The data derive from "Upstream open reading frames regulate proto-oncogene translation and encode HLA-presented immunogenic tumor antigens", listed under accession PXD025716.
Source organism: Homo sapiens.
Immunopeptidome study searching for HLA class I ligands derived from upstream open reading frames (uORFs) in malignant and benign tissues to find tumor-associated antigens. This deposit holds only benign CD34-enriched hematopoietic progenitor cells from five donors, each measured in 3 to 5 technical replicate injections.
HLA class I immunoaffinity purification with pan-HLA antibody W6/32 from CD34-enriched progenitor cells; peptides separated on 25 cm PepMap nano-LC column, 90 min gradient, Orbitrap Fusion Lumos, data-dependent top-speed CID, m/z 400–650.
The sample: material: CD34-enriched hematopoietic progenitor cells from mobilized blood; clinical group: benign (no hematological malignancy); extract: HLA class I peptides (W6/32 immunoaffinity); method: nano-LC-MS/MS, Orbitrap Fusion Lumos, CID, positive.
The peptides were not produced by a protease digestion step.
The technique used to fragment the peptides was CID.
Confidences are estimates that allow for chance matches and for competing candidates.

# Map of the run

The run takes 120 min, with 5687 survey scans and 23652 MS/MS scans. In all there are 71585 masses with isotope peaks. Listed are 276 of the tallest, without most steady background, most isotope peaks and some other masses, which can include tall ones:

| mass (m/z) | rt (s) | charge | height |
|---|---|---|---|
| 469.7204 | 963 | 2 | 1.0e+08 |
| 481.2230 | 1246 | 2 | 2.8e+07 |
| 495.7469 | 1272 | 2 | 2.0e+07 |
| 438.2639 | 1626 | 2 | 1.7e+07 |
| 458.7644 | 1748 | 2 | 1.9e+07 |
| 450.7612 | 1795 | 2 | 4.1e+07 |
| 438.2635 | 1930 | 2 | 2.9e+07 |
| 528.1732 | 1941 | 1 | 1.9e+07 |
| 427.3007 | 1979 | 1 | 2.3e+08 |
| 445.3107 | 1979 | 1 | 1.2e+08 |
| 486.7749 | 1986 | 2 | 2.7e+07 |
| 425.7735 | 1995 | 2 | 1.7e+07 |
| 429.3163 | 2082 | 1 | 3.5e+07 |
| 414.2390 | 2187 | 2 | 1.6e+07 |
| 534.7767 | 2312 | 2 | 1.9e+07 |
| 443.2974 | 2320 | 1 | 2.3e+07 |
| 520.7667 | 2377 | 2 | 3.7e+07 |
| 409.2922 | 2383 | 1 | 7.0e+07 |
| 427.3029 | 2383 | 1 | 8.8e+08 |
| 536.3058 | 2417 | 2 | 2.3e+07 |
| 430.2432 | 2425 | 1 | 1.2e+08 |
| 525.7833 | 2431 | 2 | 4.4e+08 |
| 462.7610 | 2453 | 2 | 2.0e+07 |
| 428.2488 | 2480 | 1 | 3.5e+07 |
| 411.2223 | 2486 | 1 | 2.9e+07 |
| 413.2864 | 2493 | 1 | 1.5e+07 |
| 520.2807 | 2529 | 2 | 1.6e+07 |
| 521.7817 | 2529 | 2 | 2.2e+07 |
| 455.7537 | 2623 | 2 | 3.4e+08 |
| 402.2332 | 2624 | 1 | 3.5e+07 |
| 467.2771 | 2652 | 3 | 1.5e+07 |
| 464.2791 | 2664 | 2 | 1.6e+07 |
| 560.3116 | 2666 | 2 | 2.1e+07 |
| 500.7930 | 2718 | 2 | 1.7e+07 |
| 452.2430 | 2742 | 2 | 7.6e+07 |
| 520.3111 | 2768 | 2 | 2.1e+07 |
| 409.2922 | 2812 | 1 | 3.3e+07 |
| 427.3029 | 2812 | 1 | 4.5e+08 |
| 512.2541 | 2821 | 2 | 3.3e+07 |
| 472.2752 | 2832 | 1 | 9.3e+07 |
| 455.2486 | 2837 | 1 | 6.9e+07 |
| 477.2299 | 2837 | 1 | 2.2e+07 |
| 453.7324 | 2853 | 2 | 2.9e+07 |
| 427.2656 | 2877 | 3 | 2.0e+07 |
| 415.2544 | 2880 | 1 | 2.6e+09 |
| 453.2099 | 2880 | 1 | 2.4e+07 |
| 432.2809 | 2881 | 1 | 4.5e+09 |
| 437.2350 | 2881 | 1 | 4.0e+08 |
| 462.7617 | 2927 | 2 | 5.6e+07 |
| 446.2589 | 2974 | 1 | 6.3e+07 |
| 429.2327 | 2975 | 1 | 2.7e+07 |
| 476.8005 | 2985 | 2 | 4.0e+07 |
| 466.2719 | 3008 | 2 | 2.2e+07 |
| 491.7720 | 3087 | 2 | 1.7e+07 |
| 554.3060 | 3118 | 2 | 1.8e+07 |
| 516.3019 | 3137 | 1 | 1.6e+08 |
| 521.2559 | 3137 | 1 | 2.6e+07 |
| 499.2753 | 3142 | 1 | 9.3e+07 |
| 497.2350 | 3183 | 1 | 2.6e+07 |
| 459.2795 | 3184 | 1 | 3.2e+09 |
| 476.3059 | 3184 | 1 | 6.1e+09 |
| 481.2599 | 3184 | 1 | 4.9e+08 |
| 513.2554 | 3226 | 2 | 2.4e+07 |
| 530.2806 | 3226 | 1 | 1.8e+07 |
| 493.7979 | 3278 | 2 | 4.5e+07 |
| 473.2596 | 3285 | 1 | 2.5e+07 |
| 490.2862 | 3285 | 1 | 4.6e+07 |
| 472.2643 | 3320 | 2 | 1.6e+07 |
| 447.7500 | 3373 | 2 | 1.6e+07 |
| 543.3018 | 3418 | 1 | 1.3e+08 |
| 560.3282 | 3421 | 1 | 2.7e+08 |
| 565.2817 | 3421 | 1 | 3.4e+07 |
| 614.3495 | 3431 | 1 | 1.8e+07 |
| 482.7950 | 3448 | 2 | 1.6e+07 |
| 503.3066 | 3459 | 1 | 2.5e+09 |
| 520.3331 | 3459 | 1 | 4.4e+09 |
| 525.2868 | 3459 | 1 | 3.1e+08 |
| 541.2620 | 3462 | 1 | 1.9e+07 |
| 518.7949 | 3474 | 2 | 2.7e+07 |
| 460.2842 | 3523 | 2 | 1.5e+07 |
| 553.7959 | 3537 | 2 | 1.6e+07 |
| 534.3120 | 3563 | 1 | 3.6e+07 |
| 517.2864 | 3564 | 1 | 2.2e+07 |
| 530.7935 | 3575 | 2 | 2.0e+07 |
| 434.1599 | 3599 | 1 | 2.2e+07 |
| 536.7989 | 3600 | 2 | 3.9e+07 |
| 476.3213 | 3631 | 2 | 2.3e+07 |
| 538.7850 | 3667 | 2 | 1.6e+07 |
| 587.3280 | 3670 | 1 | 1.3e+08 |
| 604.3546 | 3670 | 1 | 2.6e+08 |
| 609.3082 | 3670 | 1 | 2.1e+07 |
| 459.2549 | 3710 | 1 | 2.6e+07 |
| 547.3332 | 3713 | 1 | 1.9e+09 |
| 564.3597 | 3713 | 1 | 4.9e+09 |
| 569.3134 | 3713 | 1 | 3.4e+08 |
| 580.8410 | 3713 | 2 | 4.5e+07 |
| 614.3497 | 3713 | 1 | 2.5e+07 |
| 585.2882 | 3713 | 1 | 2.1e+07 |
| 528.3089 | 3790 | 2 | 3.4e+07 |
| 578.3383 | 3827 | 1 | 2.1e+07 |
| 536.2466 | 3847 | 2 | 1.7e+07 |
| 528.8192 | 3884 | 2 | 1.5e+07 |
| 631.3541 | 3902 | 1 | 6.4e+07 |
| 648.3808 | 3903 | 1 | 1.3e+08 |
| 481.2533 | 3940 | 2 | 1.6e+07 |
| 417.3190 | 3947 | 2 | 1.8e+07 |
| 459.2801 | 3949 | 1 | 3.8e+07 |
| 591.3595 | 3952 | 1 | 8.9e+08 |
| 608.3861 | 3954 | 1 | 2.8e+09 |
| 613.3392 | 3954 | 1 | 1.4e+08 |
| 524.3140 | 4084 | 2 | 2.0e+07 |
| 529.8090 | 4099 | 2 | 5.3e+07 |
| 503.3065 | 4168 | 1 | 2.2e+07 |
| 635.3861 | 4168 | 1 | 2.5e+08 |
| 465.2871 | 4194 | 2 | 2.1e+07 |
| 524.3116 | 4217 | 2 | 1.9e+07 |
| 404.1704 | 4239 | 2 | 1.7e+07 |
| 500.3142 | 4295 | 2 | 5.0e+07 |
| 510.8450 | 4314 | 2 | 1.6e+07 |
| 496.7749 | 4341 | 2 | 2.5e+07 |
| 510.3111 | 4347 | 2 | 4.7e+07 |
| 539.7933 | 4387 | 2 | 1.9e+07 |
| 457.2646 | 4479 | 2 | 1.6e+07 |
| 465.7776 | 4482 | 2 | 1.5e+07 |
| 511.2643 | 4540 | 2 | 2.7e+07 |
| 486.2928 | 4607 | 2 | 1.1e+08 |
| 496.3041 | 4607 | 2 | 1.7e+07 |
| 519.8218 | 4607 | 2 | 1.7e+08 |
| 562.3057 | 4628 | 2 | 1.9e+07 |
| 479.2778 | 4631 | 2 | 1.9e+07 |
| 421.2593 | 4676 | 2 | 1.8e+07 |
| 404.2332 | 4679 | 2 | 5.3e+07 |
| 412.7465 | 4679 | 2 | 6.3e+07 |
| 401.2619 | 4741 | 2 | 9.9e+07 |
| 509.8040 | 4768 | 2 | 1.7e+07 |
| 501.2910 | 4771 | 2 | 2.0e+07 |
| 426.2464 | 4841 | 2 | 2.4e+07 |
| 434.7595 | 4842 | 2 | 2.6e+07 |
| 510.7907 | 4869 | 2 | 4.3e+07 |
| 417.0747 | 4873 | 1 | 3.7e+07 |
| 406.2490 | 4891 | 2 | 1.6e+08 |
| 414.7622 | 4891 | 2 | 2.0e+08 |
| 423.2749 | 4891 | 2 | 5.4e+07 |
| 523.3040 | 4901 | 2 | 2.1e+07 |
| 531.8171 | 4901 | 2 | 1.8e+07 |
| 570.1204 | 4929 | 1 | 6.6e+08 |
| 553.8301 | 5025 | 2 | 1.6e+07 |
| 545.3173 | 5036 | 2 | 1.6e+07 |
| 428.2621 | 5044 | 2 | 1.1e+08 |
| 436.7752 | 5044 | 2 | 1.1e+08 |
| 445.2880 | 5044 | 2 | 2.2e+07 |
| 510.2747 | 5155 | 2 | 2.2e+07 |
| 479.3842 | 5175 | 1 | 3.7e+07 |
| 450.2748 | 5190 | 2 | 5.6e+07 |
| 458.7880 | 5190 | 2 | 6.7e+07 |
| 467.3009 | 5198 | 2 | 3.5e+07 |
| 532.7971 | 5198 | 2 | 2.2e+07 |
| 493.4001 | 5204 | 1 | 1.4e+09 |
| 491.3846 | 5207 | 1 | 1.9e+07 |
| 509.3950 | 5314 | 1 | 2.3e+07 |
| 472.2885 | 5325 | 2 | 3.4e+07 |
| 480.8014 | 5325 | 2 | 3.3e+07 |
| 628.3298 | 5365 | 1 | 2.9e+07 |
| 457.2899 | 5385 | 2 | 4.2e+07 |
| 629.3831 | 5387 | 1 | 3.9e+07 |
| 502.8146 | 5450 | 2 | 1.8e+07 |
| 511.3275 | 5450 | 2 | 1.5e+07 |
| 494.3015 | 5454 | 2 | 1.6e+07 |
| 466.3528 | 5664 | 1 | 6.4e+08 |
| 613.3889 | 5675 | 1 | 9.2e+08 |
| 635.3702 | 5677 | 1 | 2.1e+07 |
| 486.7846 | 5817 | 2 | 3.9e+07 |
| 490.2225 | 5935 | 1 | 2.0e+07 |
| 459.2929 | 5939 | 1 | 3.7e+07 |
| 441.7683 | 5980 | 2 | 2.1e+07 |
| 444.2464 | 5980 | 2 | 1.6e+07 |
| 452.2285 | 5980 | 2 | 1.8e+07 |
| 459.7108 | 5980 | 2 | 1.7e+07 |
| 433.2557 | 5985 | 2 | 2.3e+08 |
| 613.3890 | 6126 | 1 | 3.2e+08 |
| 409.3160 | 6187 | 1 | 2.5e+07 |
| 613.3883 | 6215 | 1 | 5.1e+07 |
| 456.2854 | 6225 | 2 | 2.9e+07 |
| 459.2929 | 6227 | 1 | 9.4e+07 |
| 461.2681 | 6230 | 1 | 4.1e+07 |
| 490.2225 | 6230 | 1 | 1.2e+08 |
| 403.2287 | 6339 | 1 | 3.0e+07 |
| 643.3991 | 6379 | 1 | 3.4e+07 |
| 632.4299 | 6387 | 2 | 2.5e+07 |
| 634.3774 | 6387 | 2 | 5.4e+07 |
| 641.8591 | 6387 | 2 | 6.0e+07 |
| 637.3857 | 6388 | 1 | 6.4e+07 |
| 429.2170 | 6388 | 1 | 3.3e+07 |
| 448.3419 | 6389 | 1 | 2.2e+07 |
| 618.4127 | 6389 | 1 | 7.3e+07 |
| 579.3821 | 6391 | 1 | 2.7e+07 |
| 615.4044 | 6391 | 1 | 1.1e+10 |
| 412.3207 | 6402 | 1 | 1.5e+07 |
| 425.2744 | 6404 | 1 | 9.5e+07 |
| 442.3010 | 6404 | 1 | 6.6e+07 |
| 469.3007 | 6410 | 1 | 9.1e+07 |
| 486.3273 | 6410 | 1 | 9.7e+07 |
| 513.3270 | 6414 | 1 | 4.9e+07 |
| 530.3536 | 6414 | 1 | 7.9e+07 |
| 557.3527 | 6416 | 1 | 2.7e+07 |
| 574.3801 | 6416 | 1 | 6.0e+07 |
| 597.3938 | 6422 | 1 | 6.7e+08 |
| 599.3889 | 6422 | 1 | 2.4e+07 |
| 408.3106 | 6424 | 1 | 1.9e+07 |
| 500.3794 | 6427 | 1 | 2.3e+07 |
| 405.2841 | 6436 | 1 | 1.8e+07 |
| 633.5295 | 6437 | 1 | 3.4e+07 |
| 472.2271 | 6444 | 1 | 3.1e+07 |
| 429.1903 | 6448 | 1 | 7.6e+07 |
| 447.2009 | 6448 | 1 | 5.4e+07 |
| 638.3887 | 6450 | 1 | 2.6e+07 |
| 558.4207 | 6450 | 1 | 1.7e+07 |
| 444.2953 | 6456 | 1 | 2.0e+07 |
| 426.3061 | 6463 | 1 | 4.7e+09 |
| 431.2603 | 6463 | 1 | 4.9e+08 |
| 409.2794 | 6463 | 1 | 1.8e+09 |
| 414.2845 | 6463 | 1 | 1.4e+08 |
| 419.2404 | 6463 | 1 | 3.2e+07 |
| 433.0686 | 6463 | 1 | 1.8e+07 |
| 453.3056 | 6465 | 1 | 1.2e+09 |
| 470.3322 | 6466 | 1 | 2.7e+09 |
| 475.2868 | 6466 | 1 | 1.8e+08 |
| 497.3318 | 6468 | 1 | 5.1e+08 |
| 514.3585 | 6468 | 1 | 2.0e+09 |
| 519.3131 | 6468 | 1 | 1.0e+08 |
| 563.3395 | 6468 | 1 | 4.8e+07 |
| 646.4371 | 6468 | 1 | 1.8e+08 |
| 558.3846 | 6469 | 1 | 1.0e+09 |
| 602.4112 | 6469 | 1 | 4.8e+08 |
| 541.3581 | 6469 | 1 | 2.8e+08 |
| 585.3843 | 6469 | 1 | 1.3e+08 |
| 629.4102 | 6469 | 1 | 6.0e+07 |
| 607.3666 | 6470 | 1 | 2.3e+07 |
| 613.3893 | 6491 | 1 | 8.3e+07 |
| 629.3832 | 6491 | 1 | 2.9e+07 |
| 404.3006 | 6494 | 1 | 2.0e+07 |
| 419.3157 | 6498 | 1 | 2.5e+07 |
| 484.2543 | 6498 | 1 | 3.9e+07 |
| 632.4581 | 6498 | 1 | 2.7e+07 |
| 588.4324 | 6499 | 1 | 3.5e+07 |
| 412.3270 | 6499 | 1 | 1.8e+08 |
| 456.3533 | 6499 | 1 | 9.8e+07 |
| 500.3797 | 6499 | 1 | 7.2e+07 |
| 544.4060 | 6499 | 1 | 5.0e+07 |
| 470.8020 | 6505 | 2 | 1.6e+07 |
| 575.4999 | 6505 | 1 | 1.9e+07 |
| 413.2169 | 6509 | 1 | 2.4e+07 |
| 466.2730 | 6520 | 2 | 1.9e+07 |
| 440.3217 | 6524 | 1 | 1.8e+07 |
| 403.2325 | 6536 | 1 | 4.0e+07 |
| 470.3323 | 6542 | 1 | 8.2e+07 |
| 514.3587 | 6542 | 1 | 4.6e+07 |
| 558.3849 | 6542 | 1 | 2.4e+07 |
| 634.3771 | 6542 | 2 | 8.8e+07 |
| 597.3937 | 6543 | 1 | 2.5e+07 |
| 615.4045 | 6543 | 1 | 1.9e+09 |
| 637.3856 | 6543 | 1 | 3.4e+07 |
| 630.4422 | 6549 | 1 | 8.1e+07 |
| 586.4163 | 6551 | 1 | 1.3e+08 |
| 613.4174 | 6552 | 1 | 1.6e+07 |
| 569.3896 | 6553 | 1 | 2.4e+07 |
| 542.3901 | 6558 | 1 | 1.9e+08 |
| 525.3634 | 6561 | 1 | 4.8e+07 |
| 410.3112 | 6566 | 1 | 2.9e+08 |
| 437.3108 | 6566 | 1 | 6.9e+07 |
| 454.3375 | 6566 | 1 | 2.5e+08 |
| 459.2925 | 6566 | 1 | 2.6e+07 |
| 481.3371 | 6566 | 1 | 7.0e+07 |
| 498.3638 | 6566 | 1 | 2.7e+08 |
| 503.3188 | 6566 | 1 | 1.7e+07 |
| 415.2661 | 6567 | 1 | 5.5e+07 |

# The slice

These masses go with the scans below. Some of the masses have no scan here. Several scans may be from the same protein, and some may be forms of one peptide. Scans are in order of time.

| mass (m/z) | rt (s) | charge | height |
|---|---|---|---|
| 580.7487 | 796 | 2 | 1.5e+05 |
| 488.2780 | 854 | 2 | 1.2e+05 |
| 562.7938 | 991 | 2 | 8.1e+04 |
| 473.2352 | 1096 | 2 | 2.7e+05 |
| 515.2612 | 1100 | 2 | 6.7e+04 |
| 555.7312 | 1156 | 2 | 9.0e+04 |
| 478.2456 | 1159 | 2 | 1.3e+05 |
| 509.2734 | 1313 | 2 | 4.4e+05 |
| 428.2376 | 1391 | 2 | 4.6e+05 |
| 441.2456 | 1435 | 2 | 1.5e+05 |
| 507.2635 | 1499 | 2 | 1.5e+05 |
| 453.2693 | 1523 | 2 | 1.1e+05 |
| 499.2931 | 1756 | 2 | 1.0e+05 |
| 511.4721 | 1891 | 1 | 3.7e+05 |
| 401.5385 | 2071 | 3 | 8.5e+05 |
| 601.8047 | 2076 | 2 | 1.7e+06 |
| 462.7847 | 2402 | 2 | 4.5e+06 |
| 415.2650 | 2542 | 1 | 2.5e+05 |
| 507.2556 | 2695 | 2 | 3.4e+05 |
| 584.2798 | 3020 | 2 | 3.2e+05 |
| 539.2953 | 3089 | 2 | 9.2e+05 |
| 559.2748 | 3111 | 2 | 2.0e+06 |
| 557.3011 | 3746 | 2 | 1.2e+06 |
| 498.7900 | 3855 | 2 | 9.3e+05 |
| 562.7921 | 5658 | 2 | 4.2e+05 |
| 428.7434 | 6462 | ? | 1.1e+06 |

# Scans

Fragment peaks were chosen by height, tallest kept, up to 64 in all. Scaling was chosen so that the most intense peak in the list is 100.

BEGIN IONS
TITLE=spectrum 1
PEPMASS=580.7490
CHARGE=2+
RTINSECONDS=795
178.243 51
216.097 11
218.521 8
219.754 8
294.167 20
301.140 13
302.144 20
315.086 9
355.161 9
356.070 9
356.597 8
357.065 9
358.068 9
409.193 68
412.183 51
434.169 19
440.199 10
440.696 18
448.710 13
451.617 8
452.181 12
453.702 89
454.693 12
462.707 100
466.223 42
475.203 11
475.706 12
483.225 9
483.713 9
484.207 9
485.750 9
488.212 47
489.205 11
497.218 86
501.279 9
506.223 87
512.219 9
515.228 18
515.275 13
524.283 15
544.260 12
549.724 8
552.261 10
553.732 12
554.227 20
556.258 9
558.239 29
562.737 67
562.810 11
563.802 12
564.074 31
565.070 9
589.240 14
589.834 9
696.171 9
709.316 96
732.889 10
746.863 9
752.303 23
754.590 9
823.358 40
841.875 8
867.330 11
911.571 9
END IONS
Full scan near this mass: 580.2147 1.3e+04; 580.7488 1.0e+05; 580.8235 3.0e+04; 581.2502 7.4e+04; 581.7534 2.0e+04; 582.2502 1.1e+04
Best match: HRDYHNTSM
Posterior probability: 99%
Explained peaks:
462.707 → b7^2+
709.316 → b5
453.702 → b7-H2O^2+
506.223 → b8^2+
497.218 → b8-H2O^2+
409.193 → b3
412.183 → b6^2+
823.358 → b6
752.303 → y6
294.167 → b2
434.169 → y7^2+
589.240 → y5
452.181 → y4
867.330 → y7
216.097 → int. NT
355.161 → b5^2+
512.219 → y8^2+

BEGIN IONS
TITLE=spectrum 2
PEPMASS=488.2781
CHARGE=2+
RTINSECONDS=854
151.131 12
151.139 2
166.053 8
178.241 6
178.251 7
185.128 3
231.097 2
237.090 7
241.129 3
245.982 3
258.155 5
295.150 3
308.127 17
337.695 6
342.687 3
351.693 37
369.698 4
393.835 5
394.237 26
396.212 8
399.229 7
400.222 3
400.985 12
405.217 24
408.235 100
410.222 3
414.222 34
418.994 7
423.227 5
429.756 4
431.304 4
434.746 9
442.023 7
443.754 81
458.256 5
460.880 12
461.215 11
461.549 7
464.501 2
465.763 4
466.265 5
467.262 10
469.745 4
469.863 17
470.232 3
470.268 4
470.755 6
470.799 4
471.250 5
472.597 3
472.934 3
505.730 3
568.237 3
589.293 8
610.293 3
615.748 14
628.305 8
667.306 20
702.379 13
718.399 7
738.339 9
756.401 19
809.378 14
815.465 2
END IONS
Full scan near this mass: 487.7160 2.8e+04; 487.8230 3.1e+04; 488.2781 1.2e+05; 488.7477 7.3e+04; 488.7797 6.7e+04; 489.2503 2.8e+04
Best match: TRHGHLIAA
Posterior probability: 99%
Explained peaks:
408.235 → b7^2+
443.754 → b8^2+
351.693 → b6^2+
702.379 → b6
434.746 → b8-H2O^2+
589.293 → b5
399.229 → b7-H2O^2+
718.399 → y7
258.155 → b2
295.150 → b5^2+
241.129 → b2-NH3
342.687 → b6-H2O^2+
815.465 → b7

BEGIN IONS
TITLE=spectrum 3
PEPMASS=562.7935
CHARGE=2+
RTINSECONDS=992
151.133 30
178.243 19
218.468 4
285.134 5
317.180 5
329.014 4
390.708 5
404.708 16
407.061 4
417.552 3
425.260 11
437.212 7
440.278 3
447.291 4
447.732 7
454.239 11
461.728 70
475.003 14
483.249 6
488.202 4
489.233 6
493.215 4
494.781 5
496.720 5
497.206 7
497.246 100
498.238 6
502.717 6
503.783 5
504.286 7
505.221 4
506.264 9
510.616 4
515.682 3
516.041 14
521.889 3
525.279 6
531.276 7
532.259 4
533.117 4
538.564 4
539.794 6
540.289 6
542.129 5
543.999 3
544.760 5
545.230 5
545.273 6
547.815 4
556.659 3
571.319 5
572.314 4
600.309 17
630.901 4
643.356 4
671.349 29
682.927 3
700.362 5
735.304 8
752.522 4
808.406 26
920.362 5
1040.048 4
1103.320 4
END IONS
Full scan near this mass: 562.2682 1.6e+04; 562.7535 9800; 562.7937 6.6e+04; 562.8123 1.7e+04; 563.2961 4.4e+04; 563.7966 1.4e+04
Best match: TRENVAHNAL
Posterior probability: 99%
Explained peaks:
497.246 → b9^2+
461.728 → b8^2+
671.349 → b6
808.406 → b7
600.309 → b5
404.708 → b7^2+
454.239 → y4
437.212 → y4-NH3
525.279 → y5
317.180 → y3
572.314 → a5
643.356 → a6

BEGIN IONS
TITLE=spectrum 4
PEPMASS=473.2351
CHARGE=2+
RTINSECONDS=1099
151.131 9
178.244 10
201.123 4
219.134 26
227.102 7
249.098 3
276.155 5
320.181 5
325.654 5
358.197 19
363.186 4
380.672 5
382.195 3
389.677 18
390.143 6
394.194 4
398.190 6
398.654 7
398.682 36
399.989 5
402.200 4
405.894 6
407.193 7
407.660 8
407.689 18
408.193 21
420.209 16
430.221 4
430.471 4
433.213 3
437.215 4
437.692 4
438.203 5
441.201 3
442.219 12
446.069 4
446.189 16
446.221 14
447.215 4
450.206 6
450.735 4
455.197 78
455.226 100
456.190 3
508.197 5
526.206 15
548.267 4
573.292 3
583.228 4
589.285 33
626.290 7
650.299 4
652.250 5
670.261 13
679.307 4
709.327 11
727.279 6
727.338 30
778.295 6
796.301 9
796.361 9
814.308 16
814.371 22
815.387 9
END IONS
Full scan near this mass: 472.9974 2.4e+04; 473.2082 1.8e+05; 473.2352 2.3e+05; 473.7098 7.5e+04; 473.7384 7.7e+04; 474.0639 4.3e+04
Best match: NHVSSTTSL
Posterior probability: 98%
Explained peaks:
398.682 → b8-H2O^2+
727.338 → b7
219.134 → y2
814.371 → b8
407.689 → b8^2+
709.327 → b7-H2O
796.361 → b8-H2O
626.290 → b6
320.181 → y3
201.123 → y2-H2O
Another precursor seems to contribute: EHMQGSGSL, charge 2, m/z 473.21; its peaks: y3 276.155, y4 363.186, y5 420.209, b4 526.206, y6 548.267, b5 583.228, b6 670.261, y7 679.307, b7 727.279

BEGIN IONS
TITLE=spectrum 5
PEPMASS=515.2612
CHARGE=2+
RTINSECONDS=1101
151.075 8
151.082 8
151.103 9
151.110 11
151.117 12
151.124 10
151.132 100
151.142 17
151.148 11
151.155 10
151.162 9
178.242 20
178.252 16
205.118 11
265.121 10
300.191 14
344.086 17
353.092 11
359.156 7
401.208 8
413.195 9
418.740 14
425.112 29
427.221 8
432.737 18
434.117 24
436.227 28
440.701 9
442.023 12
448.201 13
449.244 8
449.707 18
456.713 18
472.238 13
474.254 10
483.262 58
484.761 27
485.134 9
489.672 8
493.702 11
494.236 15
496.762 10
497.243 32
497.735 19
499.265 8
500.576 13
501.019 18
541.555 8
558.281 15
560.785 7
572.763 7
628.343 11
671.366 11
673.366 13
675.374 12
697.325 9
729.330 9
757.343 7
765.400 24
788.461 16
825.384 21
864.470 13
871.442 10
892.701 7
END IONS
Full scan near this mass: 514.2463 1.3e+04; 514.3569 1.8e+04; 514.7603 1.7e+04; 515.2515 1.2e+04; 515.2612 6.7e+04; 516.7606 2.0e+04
Best match: SAAELRHVM[Oxidation]
Posterior probability: 99%
Explained peaks:
483.262 → p-CH4SO^2+
436.227 → y7^2+
765.400 → b7
432.737 → b8^2+
558.281 → y4
864.470 → b8
472.238 → b5
671.366 → y5
628.343 → b6
265.121 → y2
871.442 → y7
427.221 → y7-H2O^2+
359.156 → b4

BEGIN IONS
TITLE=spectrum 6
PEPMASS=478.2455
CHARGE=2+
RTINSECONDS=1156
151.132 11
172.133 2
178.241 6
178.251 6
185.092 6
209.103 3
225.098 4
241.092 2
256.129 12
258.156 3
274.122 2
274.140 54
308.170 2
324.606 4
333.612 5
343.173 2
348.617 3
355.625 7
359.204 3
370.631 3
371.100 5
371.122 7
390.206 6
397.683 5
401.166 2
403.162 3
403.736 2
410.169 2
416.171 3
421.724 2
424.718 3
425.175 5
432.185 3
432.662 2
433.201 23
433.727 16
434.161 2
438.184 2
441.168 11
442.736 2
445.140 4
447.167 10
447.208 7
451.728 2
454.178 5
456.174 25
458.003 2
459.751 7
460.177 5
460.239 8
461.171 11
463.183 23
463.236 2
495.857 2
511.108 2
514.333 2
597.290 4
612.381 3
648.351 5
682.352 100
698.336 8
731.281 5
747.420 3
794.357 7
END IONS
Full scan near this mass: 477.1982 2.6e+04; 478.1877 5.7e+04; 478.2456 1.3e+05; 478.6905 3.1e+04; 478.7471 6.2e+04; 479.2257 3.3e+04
Best match: TRTPPEPSA
Posterior probability: 99%
Explained peaks:
682.352 → b6
274.140 → y3
256.129 → y3-H2O
698.336 → y7
390.206 → b7^2+
185.092 → int. PS
597.290 → y6
359.204 → b3
258.156 → b2
424.718 → b8-H2O^2+

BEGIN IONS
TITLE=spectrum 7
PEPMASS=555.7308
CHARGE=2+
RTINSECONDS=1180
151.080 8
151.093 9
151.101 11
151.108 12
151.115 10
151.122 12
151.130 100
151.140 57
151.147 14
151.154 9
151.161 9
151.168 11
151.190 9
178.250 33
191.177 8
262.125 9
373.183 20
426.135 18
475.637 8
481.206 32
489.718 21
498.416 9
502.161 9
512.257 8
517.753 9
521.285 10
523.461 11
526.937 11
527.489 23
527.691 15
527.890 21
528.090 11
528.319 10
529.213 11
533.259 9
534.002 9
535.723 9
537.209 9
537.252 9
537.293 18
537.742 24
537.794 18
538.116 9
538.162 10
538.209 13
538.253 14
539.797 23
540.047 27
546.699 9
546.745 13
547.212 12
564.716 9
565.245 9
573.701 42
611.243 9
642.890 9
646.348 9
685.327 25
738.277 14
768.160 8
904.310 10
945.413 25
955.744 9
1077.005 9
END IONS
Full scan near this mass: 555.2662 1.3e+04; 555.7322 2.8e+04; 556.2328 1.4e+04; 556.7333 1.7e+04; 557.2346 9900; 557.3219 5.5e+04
Best match: SREPSQM[Oxidation]EM
Posterior probability: 70%
Runners-up: SREPSQMEM[Oxidation] - 20%
Positional isomers that this scan does not fully resolve.
Explained peaks, assuming the first:
481.206 → b8^2+
685.327 → b6
373.183 → b3
426.135 → y3
738.277 → y6
547.212 → p-NH3^2+

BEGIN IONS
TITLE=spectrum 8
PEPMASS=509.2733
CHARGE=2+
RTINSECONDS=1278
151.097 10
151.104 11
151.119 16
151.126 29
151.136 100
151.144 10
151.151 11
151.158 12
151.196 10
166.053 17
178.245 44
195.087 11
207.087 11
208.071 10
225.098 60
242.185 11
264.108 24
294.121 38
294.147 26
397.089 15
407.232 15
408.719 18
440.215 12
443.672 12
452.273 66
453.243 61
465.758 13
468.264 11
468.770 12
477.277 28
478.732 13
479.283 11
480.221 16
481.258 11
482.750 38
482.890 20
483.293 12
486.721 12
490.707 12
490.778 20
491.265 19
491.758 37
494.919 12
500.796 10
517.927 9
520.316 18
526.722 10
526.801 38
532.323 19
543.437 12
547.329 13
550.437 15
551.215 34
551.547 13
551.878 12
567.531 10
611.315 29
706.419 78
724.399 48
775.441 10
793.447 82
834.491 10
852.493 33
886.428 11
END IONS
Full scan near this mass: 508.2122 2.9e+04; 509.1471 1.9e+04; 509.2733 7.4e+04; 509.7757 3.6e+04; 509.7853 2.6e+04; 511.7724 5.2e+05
Best match: SHSSVILKM[Oxidation]
Posterior probability: 99%
Explained peaks:
793.447 → y7
706.419 → y6
225.098 → b2
724.399 → b7
294.121 → b3-H2O
852.493 → b8
611.315 → b6
477.277 → p-CH4SO^2+
294.147 → y2
520.316 → y4
166.053 → y1
480.221 → b5-H2O
407.232 → y3
465.758 → y8^2+
207.087 → b2-H2O
775.441 → y7-H2O

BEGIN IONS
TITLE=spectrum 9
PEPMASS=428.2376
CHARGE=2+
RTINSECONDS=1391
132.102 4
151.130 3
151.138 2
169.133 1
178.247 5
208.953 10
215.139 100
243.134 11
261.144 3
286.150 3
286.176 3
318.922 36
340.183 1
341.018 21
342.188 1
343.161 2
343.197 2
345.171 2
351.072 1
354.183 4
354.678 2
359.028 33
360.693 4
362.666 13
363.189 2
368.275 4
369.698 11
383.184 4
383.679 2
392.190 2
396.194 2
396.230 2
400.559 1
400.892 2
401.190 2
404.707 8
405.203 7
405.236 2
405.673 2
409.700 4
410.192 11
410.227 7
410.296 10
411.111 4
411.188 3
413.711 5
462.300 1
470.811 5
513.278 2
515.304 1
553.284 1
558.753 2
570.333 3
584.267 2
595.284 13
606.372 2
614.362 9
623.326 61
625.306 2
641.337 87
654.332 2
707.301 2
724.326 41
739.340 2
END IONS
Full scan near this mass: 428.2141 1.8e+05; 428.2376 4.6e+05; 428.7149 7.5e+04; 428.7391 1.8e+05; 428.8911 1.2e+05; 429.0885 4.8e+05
Best match: ERVGAGAPV
Posterior probability: 99%
Explained peaks:
215.139 → y2
641.337 → b7
623.326 → b7-H2O
369.698 → b8^2+
360.693 → b8-H2O^2+
286.176 → y3
286.150 → b2
513.278 → b5
343.197 → y4

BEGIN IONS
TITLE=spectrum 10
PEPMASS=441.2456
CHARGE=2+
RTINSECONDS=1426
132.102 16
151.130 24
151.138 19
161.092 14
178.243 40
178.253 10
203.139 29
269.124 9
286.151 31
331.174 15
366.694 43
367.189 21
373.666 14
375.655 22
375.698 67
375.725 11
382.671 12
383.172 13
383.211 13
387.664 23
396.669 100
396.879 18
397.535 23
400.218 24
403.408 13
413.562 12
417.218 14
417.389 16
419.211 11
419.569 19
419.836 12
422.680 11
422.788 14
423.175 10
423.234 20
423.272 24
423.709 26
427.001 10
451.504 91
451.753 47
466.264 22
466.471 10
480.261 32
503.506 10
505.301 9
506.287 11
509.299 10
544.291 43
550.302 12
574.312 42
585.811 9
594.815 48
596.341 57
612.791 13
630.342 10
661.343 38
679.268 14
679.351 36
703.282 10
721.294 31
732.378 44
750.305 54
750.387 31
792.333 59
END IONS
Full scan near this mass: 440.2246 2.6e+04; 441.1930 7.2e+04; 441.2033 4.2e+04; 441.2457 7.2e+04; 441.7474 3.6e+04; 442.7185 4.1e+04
Best match: ERPPAQAL
Posterior probability: 95%
Explained peaks:
375.698 → b7^2+
596.341 → y6
732.378 → b7-H2O
366.694 → b7-H2O^2+
661.343 → b6-H2O
679.351 → b6
480.261 → b4
286.151 → b2
750.387 → b7
203.139 → y2
367.189 → b7-NH3^2+
132.102 → y1
331.174 → b6-H2O^2+
269.124 → b2-NH3

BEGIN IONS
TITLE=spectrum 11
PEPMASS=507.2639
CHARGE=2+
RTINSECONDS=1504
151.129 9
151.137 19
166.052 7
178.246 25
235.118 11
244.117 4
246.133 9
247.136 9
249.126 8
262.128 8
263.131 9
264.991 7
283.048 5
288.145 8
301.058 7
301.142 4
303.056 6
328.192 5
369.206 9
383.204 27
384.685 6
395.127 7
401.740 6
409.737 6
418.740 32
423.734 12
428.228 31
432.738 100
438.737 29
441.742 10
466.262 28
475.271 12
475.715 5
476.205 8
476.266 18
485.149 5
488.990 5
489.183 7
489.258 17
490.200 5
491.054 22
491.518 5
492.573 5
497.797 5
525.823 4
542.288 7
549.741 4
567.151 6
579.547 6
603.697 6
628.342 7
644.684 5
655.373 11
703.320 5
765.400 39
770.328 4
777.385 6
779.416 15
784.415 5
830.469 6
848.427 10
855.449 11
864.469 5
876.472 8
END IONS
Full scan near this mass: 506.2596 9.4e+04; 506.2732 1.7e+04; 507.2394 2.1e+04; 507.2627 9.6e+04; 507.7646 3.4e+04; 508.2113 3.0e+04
Compared with scan 5, the neutral mass is about 15.99 Da lighter. The peaks in common include that scan's b6, b7, b8 and b8^2+. Moved by the same mass, divided by the ion's charge: scan 5's y2 to 249.126, y4 to 542.288, y5 to 655.373, y7 to 855.449, y7^2+ to 428.228.
Best match: SAAELRHVM
Posterior probability: 99%
Explained peaks:
432.738 → b8^2+
765.400 → b7
428.228 → y7^2+
383.204 → b7^2+
423.734 → b8-H2O^2+
855.449 → y7
655.373 → y5
263.131 → y4-NH3^2+
249.126 → y2
628.342 → b6
542.288 → y4
864.469 → b8
784.415 → y6
328.192 → y5^2+

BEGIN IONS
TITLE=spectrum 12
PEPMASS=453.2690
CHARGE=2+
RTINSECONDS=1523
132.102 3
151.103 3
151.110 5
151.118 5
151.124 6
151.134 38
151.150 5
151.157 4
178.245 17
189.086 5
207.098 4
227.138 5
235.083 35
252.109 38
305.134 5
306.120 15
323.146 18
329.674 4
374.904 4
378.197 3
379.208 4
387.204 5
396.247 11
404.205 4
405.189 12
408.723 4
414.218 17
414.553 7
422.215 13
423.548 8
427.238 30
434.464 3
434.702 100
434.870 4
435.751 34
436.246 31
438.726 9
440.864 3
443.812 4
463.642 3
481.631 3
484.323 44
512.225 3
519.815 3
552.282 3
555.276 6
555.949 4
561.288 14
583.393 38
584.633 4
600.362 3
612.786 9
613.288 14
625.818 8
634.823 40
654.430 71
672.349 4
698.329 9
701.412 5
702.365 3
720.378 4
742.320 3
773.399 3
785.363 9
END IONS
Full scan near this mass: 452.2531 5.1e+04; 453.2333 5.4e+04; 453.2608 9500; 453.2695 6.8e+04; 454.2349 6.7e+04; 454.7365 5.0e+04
Best match: NHAVPRVL
Posterior probability: 99%
Explained peaks:
654.430 → y6
484.323 → y4
252.109 → b2
583.393 → y5
235.083 → b2-NH3
323.146 → b3
306.120 → b3-NH3
422.215 → b4
405.189 → b4-NH3
396.247 → y7^2+
305.134 → b3-H2O
404.205 → b4-H2O
329.674 → b6-NH3^2+
379.208 → b7-NH3^2+
132.102 → y1

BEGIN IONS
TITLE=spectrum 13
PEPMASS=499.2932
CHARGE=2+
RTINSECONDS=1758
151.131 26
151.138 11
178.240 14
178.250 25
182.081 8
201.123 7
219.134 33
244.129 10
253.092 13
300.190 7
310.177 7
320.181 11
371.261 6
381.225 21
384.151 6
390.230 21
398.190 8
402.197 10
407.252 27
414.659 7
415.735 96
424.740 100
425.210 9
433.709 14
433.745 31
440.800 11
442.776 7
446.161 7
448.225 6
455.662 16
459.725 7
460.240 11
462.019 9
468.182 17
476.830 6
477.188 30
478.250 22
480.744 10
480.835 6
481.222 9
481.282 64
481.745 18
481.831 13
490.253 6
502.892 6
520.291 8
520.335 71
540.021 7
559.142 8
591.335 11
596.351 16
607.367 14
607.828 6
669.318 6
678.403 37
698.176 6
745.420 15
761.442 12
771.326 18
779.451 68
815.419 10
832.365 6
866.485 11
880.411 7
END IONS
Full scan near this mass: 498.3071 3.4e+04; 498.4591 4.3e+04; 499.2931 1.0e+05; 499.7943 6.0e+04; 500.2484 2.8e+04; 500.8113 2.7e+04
Best match: RHIISATSL
Posterior probability: 99%
Explained peaks:
424.740 → b8-H2O^2+
520.335 → b4
779.451 → b7
678.403 → b6
219.134 → y2
433.745 → b8^2+
407.252 → b3
478.250 → y5
381.225 → b7-H2O^2+
390.230 → b7^2+
607.367 → b5
761.442 → b7-H2O
866.485 → b8
320.181 → y3
591.335 → y6
460.240 → y5-H2O
201.123 → y2-H2O

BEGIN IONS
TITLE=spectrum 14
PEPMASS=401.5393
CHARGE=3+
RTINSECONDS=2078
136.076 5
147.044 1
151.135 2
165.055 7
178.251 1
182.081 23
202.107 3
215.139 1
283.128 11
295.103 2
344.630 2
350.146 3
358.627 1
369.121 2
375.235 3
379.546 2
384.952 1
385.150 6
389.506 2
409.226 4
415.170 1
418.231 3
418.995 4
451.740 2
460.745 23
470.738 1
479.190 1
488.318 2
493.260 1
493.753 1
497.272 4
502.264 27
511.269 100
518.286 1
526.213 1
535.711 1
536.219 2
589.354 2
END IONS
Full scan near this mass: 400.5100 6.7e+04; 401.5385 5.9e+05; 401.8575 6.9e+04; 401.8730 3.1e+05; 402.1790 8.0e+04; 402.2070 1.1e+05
Best match: HPDEKSIITY
Posterior probability: 90%
Explained peaks:
511.269 → b9^2+
502.264 → b9-H2O^2+
460.745 → b8^2+
182.081 → y1
283.128 → y2
136.076 → imm(Y)
350.146 → b3
418.231 → y7-H2O^2+
451.740 → b8-H2O^2+
215.139 → int. IT
479.190 → b4

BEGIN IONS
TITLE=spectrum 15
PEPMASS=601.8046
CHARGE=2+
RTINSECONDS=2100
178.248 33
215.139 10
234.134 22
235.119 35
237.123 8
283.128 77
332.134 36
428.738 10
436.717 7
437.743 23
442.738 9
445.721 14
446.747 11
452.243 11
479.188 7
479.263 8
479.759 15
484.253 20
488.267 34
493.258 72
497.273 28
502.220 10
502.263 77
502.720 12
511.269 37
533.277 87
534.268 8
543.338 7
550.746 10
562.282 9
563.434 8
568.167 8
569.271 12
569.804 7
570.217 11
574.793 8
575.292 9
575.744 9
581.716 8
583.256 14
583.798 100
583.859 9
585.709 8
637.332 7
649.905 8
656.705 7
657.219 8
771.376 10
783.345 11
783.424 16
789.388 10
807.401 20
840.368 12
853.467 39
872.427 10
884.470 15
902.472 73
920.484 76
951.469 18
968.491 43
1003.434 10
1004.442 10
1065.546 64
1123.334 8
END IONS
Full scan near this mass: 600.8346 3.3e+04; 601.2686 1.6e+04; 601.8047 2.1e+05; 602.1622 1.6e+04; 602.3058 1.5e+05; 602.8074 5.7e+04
The same neutral mass as scan 14, in a different charge state and at about the same time. The peaks in common include scan 14's b4, b9^2+ and y2.
Best match: HPDEKSIITY
Posterior probability: 99%
Explained peaks:
533.277 → y9^2+
283.128 → y2
502.263 → b9-H2O^2+
920.484 → b8
902.472 → b8-H2O
1065.546 → y9
968.491 → y8
853.467 → y7
511.269 → b9^2+
332.134 → b3-H2O
235.119 → b2
807.401 → b7
951.469 → y8-NH3
789.388 → b7-H2O
215.139 → int. IT
479.188 → b4

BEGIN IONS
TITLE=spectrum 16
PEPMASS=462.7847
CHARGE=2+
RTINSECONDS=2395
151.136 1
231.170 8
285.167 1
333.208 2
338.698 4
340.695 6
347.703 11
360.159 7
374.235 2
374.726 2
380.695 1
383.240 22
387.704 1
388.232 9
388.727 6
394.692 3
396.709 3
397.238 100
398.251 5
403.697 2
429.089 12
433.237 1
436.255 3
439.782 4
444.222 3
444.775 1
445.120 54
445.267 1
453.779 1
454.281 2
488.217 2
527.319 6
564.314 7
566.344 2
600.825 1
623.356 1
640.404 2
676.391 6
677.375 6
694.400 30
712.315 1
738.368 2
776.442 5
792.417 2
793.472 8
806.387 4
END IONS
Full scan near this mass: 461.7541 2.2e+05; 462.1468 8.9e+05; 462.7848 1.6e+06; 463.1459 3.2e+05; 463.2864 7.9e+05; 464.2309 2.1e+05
Best match: QRIPAGAVL
Posterior probability: 99%
Explained peaks:
397.238 → b8^2+
694.400 → b7
347.703 → b7^2+
388.232 → b8-H2O^2+
231.170 → y2
793.472 → b8
527.319 → y6
388.727 → b8-NH3^2+
677.375 → b7-NH3
676.391 → b7-H2O
398.251 → b3
776.442 → b8-NH3
338.698 → b7-H2O^2+
566.344 → b5
640.404 → y7
453.779 → p-H2O^2+
285.167 → b2

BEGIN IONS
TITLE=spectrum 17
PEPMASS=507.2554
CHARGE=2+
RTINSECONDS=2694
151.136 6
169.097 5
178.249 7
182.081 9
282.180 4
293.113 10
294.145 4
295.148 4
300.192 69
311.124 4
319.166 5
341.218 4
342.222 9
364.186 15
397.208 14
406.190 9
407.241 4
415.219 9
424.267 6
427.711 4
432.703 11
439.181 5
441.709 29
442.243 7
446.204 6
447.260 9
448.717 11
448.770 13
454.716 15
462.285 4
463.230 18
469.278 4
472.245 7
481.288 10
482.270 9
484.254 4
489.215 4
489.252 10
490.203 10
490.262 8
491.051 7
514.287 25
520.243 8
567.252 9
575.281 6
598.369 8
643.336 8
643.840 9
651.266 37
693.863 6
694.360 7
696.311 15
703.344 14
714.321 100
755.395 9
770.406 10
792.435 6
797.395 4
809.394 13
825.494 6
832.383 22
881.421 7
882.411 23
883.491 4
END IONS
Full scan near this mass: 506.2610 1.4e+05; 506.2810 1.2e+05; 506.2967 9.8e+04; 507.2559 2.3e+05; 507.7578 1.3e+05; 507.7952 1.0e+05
Best match: AHQETFPAL
Posterior probability: 90%
Explained peaks:
714.321 → b6
300.192 → y3
441.709 → b8^2+
882.411 → b8
696.311 → b6-H2O
432.703 → b8-H2O^2+
567.252 → b5
447.260 → y4
406.190 → b7^2+
282.180 → y3-H2O

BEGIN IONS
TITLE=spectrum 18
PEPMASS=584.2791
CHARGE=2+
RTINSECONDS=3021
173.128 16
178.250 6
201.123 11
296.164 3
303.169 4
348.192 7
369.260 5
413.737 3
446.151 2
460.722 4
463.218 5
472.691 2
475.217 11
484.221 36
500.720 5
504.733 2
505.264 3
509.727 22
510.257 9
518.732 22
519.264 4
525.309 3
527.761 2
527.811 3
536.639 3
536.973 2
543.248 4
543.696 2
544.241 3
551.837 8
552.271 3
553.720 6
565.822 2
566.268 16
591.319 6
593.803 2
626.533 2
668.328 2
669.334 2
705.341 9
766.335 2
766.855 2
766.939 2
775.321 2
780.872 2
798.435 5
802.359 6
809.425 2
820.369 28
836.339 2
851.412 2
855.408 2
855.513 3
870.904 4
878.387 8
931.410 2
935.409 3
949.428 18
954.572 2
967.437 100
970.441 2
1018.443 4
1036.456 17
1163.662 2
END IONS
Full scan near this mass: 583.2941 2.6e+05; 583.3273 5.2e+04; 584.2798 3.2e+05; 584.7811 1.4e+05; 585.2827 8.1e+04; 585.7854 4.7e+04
Best match: SLFDKDGDGTI
Posterior probability: 99%
Explained peaks:
967.437 → y9
484.221 → y9^2+
820.369 → y8
509.727 → b10-H2O^2+
518.732 → b10^2+
949.428 → y9-H2O
1036.456 → b10
173.128 → a2
201.123 → b2
475.217 → y9-H2O^2+
705.341 → y7
878.387 → b8
348.192 → b3
591.319 → b5
802.359 → y8-H2O
463.218 → b4
1018.443 → b10-H2O
935.409 → b9

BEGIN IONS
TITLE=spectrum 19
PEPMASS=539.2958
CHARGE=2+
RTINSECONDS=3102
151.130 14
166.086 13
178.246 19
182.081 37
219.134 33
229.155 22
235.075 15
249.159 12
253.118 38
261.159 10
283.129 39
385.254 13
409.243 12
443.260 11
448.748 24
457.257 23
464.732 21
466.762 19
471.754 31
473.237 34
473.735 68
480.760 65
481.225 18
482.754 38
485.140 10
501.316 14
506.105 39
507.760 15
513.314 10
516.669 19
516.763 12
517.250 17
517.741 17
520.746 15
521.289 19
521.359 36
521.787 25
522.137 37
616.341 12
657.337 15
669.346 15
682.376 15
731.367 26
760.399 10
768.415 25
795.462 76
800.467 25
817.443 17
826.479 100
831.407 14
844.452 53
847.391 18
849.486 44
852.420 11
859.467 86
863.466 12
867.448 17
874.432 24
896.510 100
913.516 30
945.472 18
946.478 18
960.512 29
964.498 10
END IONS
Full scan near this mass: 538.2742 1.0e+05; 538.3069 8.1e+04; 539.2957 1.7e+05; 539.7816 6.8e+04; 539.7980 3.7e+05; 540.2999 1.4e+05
Best match: LPSEIEVKY
Posterior probability: 99%
Explained peaks:
896.510 → b8
482.754 → y8^2+
182.081 → y1
768.415 → b7
867.448 → y7
669.346 → b6
409.243 → y3
964.498 → y8

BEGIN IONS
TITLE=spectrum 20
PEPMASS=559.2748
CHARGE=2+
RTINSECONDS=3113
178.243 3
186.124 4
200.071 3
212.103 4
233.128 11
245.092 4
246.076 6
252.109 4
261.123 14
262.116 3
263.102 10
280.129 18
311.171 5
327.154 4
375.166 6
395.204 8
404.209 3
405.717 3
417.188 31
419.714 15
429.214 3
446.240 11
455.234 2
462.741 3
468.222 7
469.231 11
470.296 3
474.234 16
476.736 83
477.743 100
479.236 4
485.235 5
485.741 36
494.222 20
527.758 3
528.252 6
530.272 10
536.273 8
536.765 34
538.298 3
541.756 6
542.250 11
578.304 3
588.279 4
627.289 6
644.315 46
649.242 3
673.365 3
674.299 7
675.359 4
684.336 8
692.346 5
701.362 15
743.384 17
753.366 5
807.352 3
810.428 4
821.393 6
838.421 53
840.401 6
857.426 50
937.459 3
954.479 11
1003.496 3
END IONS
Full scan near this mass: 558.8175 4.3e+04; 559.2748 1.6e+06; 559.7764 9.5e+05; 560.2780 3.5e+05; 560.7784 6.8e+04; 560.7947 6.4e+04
Best match: YPNVNIHNF
Posterior probability: 99%
Explained peaks:
477.743 → y8^2+
476.736 → b8^2+
838.421 → b7
857.426 → y7
644.315 → y5
417.188 → y3
280.129 → y2
743.384 → y6
474.234 → b4
701.362 → b6
419.714 → b7^2+
261.123 → b2
446.240 → a4
954.479 → y8
469.231 → y8-NH3^2+
233.128 → a2
263.102 → y2-NH3
530.272 → y4
684.336 → b6-NH3
468.222 → b8-NH3^2+
840.401 → y7-NH3
627.289 → y5-NH3
821.393 → b7-NH3
375.166 → b3
311.171 → int. PNV
588.279 → b5
675.359 → int. PNVNIH
252.109 → int. HN
212.103 → int. PN
479.236 → int. NIHN
810.428 → a7
429.214 → y7^2+
673.365 → a6
538.298 → int. PNVNI
262.116 → y2-H2O
937.459 → y8-NH3

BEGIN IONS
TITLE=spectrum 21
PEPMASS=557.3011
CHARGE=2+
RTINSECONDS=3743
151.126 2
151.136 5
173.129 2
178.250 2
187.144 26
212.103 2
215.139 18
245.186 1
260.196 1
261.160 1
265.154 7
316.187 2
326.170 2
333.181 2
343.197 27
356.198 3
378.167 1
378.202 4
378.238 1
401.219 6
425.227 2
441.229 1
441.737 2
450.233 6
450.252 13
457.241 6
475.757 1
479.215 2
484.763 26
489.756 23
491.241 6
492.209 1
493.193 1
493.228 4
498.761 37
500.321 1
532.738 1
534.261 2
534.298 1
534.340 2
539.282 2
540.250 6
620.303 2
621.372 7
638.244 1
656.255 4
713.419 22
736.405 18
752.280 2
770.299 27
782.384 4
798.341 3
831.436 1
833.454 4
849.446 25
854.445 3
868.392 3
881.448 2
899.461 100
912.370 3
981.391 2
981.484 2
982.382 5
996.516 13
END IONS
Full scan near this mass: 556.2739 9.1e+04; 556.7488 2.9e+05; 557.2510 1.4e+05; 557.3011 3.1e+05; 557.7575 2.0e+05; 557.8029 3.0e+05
Best match: TLYDSRLFV
Posterior probability: 99%
Explained peaks:
899.461 → y7
498.761 → b8^2+
187.144 → a2
849.446 → b7
489.756 → b8-H2O^2+
215.139 → b2
736.405 → y6
996.516 → b8
265.154 → y2
621.372 → y5
450.233 → y7^2+
378.202 → b3
493.228 → b4
881.448 → y7-H2O
425.227 → b7^2+
534.340 → y4
479.215 → int. LYDS
261.160 → int. LF
441.229 → y7-H2O^2+
831.436 → b7-H2O
378.238 → y3

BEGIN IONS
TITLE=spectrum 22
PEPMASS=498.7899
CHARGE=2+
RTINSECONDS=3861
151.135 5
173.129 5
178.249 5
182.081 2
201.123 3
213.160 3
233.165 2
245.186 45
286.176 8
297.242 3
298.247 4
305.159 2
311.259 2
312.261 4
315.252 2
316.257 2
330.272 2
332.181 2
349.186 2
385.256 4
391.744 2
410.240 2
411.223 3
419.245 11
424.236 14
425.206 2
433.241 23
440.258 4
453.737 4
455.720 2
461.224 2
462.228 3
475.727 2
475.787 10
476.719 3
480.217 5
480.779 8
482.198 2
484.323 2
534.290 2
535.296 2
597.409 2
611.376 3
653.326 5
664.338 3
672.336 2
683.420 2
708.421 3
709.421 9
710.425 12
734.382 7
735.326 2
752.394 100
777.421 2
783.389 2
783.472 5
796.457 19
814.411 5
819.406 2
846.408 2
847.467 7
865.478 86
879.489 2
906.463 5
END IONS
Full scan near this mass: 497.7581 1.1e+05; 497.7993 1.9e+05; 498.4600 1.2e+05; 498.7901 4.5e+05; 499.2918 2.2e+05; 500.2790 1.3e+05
Best match: SLSDHIVLL
Posterior probability: 99%
Explained peaks:
752.394 → b7
865.478 → b8
245.186 → y2
433.241 → b8^2+
796.457 → y7
424.236 → b8-H2O^2+
709.421 → y6
734.382 → b7-H2O
847.467 → b8-H2O
173.129 → a2
653.326 → b6
201.123 → b2
Another precursor seems to contribute: VLGELVPRL, charge 2, m/z 498.32; its peaks: b2 213.160, y3 385.256, y4 484.323, y5 597.409, b6 611.376, y7 783.472

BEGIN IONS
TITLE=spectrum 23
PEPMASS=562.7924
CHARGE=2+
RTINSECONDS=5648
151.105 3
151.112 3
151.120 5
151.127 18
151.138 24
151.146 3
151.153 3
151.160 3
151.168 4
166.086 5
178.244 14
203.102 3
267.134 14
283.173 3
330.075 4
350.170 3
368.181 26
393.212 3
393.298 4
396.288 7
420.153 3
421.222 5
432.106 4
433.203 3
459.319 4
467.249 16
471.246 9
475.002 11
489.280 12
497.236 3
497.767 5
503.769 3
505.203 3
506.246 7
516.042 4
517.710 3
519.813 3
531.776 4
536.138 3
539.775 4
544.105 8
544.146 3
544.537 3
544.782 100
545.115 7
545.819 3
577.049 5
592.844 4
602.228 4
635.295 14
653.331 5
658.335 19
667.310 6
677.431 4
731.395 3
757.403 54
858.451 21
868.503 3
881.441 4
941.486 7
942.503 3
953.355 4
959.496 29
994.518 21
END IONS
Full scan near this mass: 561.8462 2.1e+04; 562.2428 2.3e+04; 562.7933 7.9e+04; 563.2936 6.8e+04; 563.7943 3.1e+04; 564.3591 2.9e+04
Best match: IPNFWVTTF
Posterior probability: 99%
Explained peaks:
757.403 → b6
959.496 → b8
368.181 → y3
858.451 → b7
658.335 → b5
467.249 → y4
267.134 → y2
941.486 → b8-H2O
166.086 → y1
653.331 → y5
350.170 → y3-H2O

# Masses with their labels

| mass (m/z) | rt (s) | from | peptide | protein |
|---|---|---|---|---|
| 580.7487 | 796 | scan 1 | HRDYHNTSM | ANKRD13A |
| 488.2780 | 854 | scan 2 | TRHGHLIAA | AP3D1 |
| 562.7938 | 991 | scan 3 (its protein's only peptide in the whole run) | TRENVAHNAL | ZNF197 (rests on one peptide) |
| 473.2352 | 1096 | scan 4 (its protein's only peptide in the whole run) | NHVSSTTSL | ATL2 (rests on one peptide) |
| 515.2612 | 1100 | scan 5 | SAAELRHVM[Oxidation] | CALM1 (or a close relative) |
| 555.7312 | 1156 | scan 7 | SREPSQM[Oxidation]EM (site uncertain) | PRRC2B |
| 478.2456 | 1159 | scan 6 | TRTPPEPSA | PPRC1 |
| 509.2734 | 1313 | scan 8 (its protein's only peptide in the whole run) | SHSSVILKM[Oxidation] | CCNT1 (rests on one peptide) |
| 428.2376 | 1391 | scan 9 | ERVGAGAPV | H2AC7 (or a close relative) |
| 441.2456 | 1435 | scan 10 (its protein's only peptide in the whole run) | ERPPAQAL | MAP4 (rests on one peptide) |
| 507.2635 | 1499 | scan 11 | SAAELRHVM | CALM1 (or a close relative) |
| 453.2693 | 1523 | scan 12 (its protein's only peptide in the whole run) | NHAVPRVL | ALKBH1 (rests on one peptide) |
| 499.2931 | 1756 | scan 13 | RHIISATSL | PRRC2B |
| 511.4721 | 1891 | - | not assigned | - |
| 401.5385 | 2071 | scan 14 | HPDEKSIITY | SPTBN1 |
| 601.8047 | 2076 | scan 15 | HPDEKSIITY | SPTBN1 |
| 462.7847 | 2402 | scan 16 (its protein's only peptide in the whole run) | QRIPAGAVL | TBXAS1 (rests on one peptide) |
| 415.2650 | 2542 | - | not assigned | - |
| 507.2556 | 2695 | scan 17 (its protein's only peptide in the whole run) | AHQETFPAL | RARA (rests on one peptide) |
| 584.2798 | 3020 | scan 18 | SLFDKDGDGTI | CALM1 |
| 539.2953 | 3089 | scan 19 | LPSEIEVKY | ANAPC7 |
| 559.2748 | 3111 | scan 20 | YPNVNIHNF | SPTBN1 |
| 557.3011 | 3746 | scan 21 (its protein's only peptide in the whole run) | TLYDSRLFV | TRAPPC9 (rests on one peptide) |
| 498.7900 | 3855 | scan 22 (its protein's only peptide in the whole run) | SLSDHIVLL | ITGA3 (rests on one peptide) |
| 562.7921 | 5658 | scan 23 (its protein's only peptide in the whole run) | IPNFWVTTF | SET (rests on one peptide) |
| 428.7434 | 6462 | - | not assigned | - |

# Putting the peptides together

- Scans 5, 11 and 18: 2 peptides of Calmodulin-1 (CALM1, P0DP23). These scans cover residues 18-28 and 102-110 of its 149 residues. 1 of the peptides could also come from a close relative.
- Scans 7 and 13: 2 peptides of Protein PRRC2B (PRRC2B, Q5JSZ5). These scans cover residues 215-223 and 2125-2133 of its 2229 residues.
- Scans 14, 15 and 20: 2 peptides of Spectrin beta chain, non-erythrocytic 1 (SPTBN1, Q01082). These scans cover residues 190-198 and 260-269 of its 2364 residues.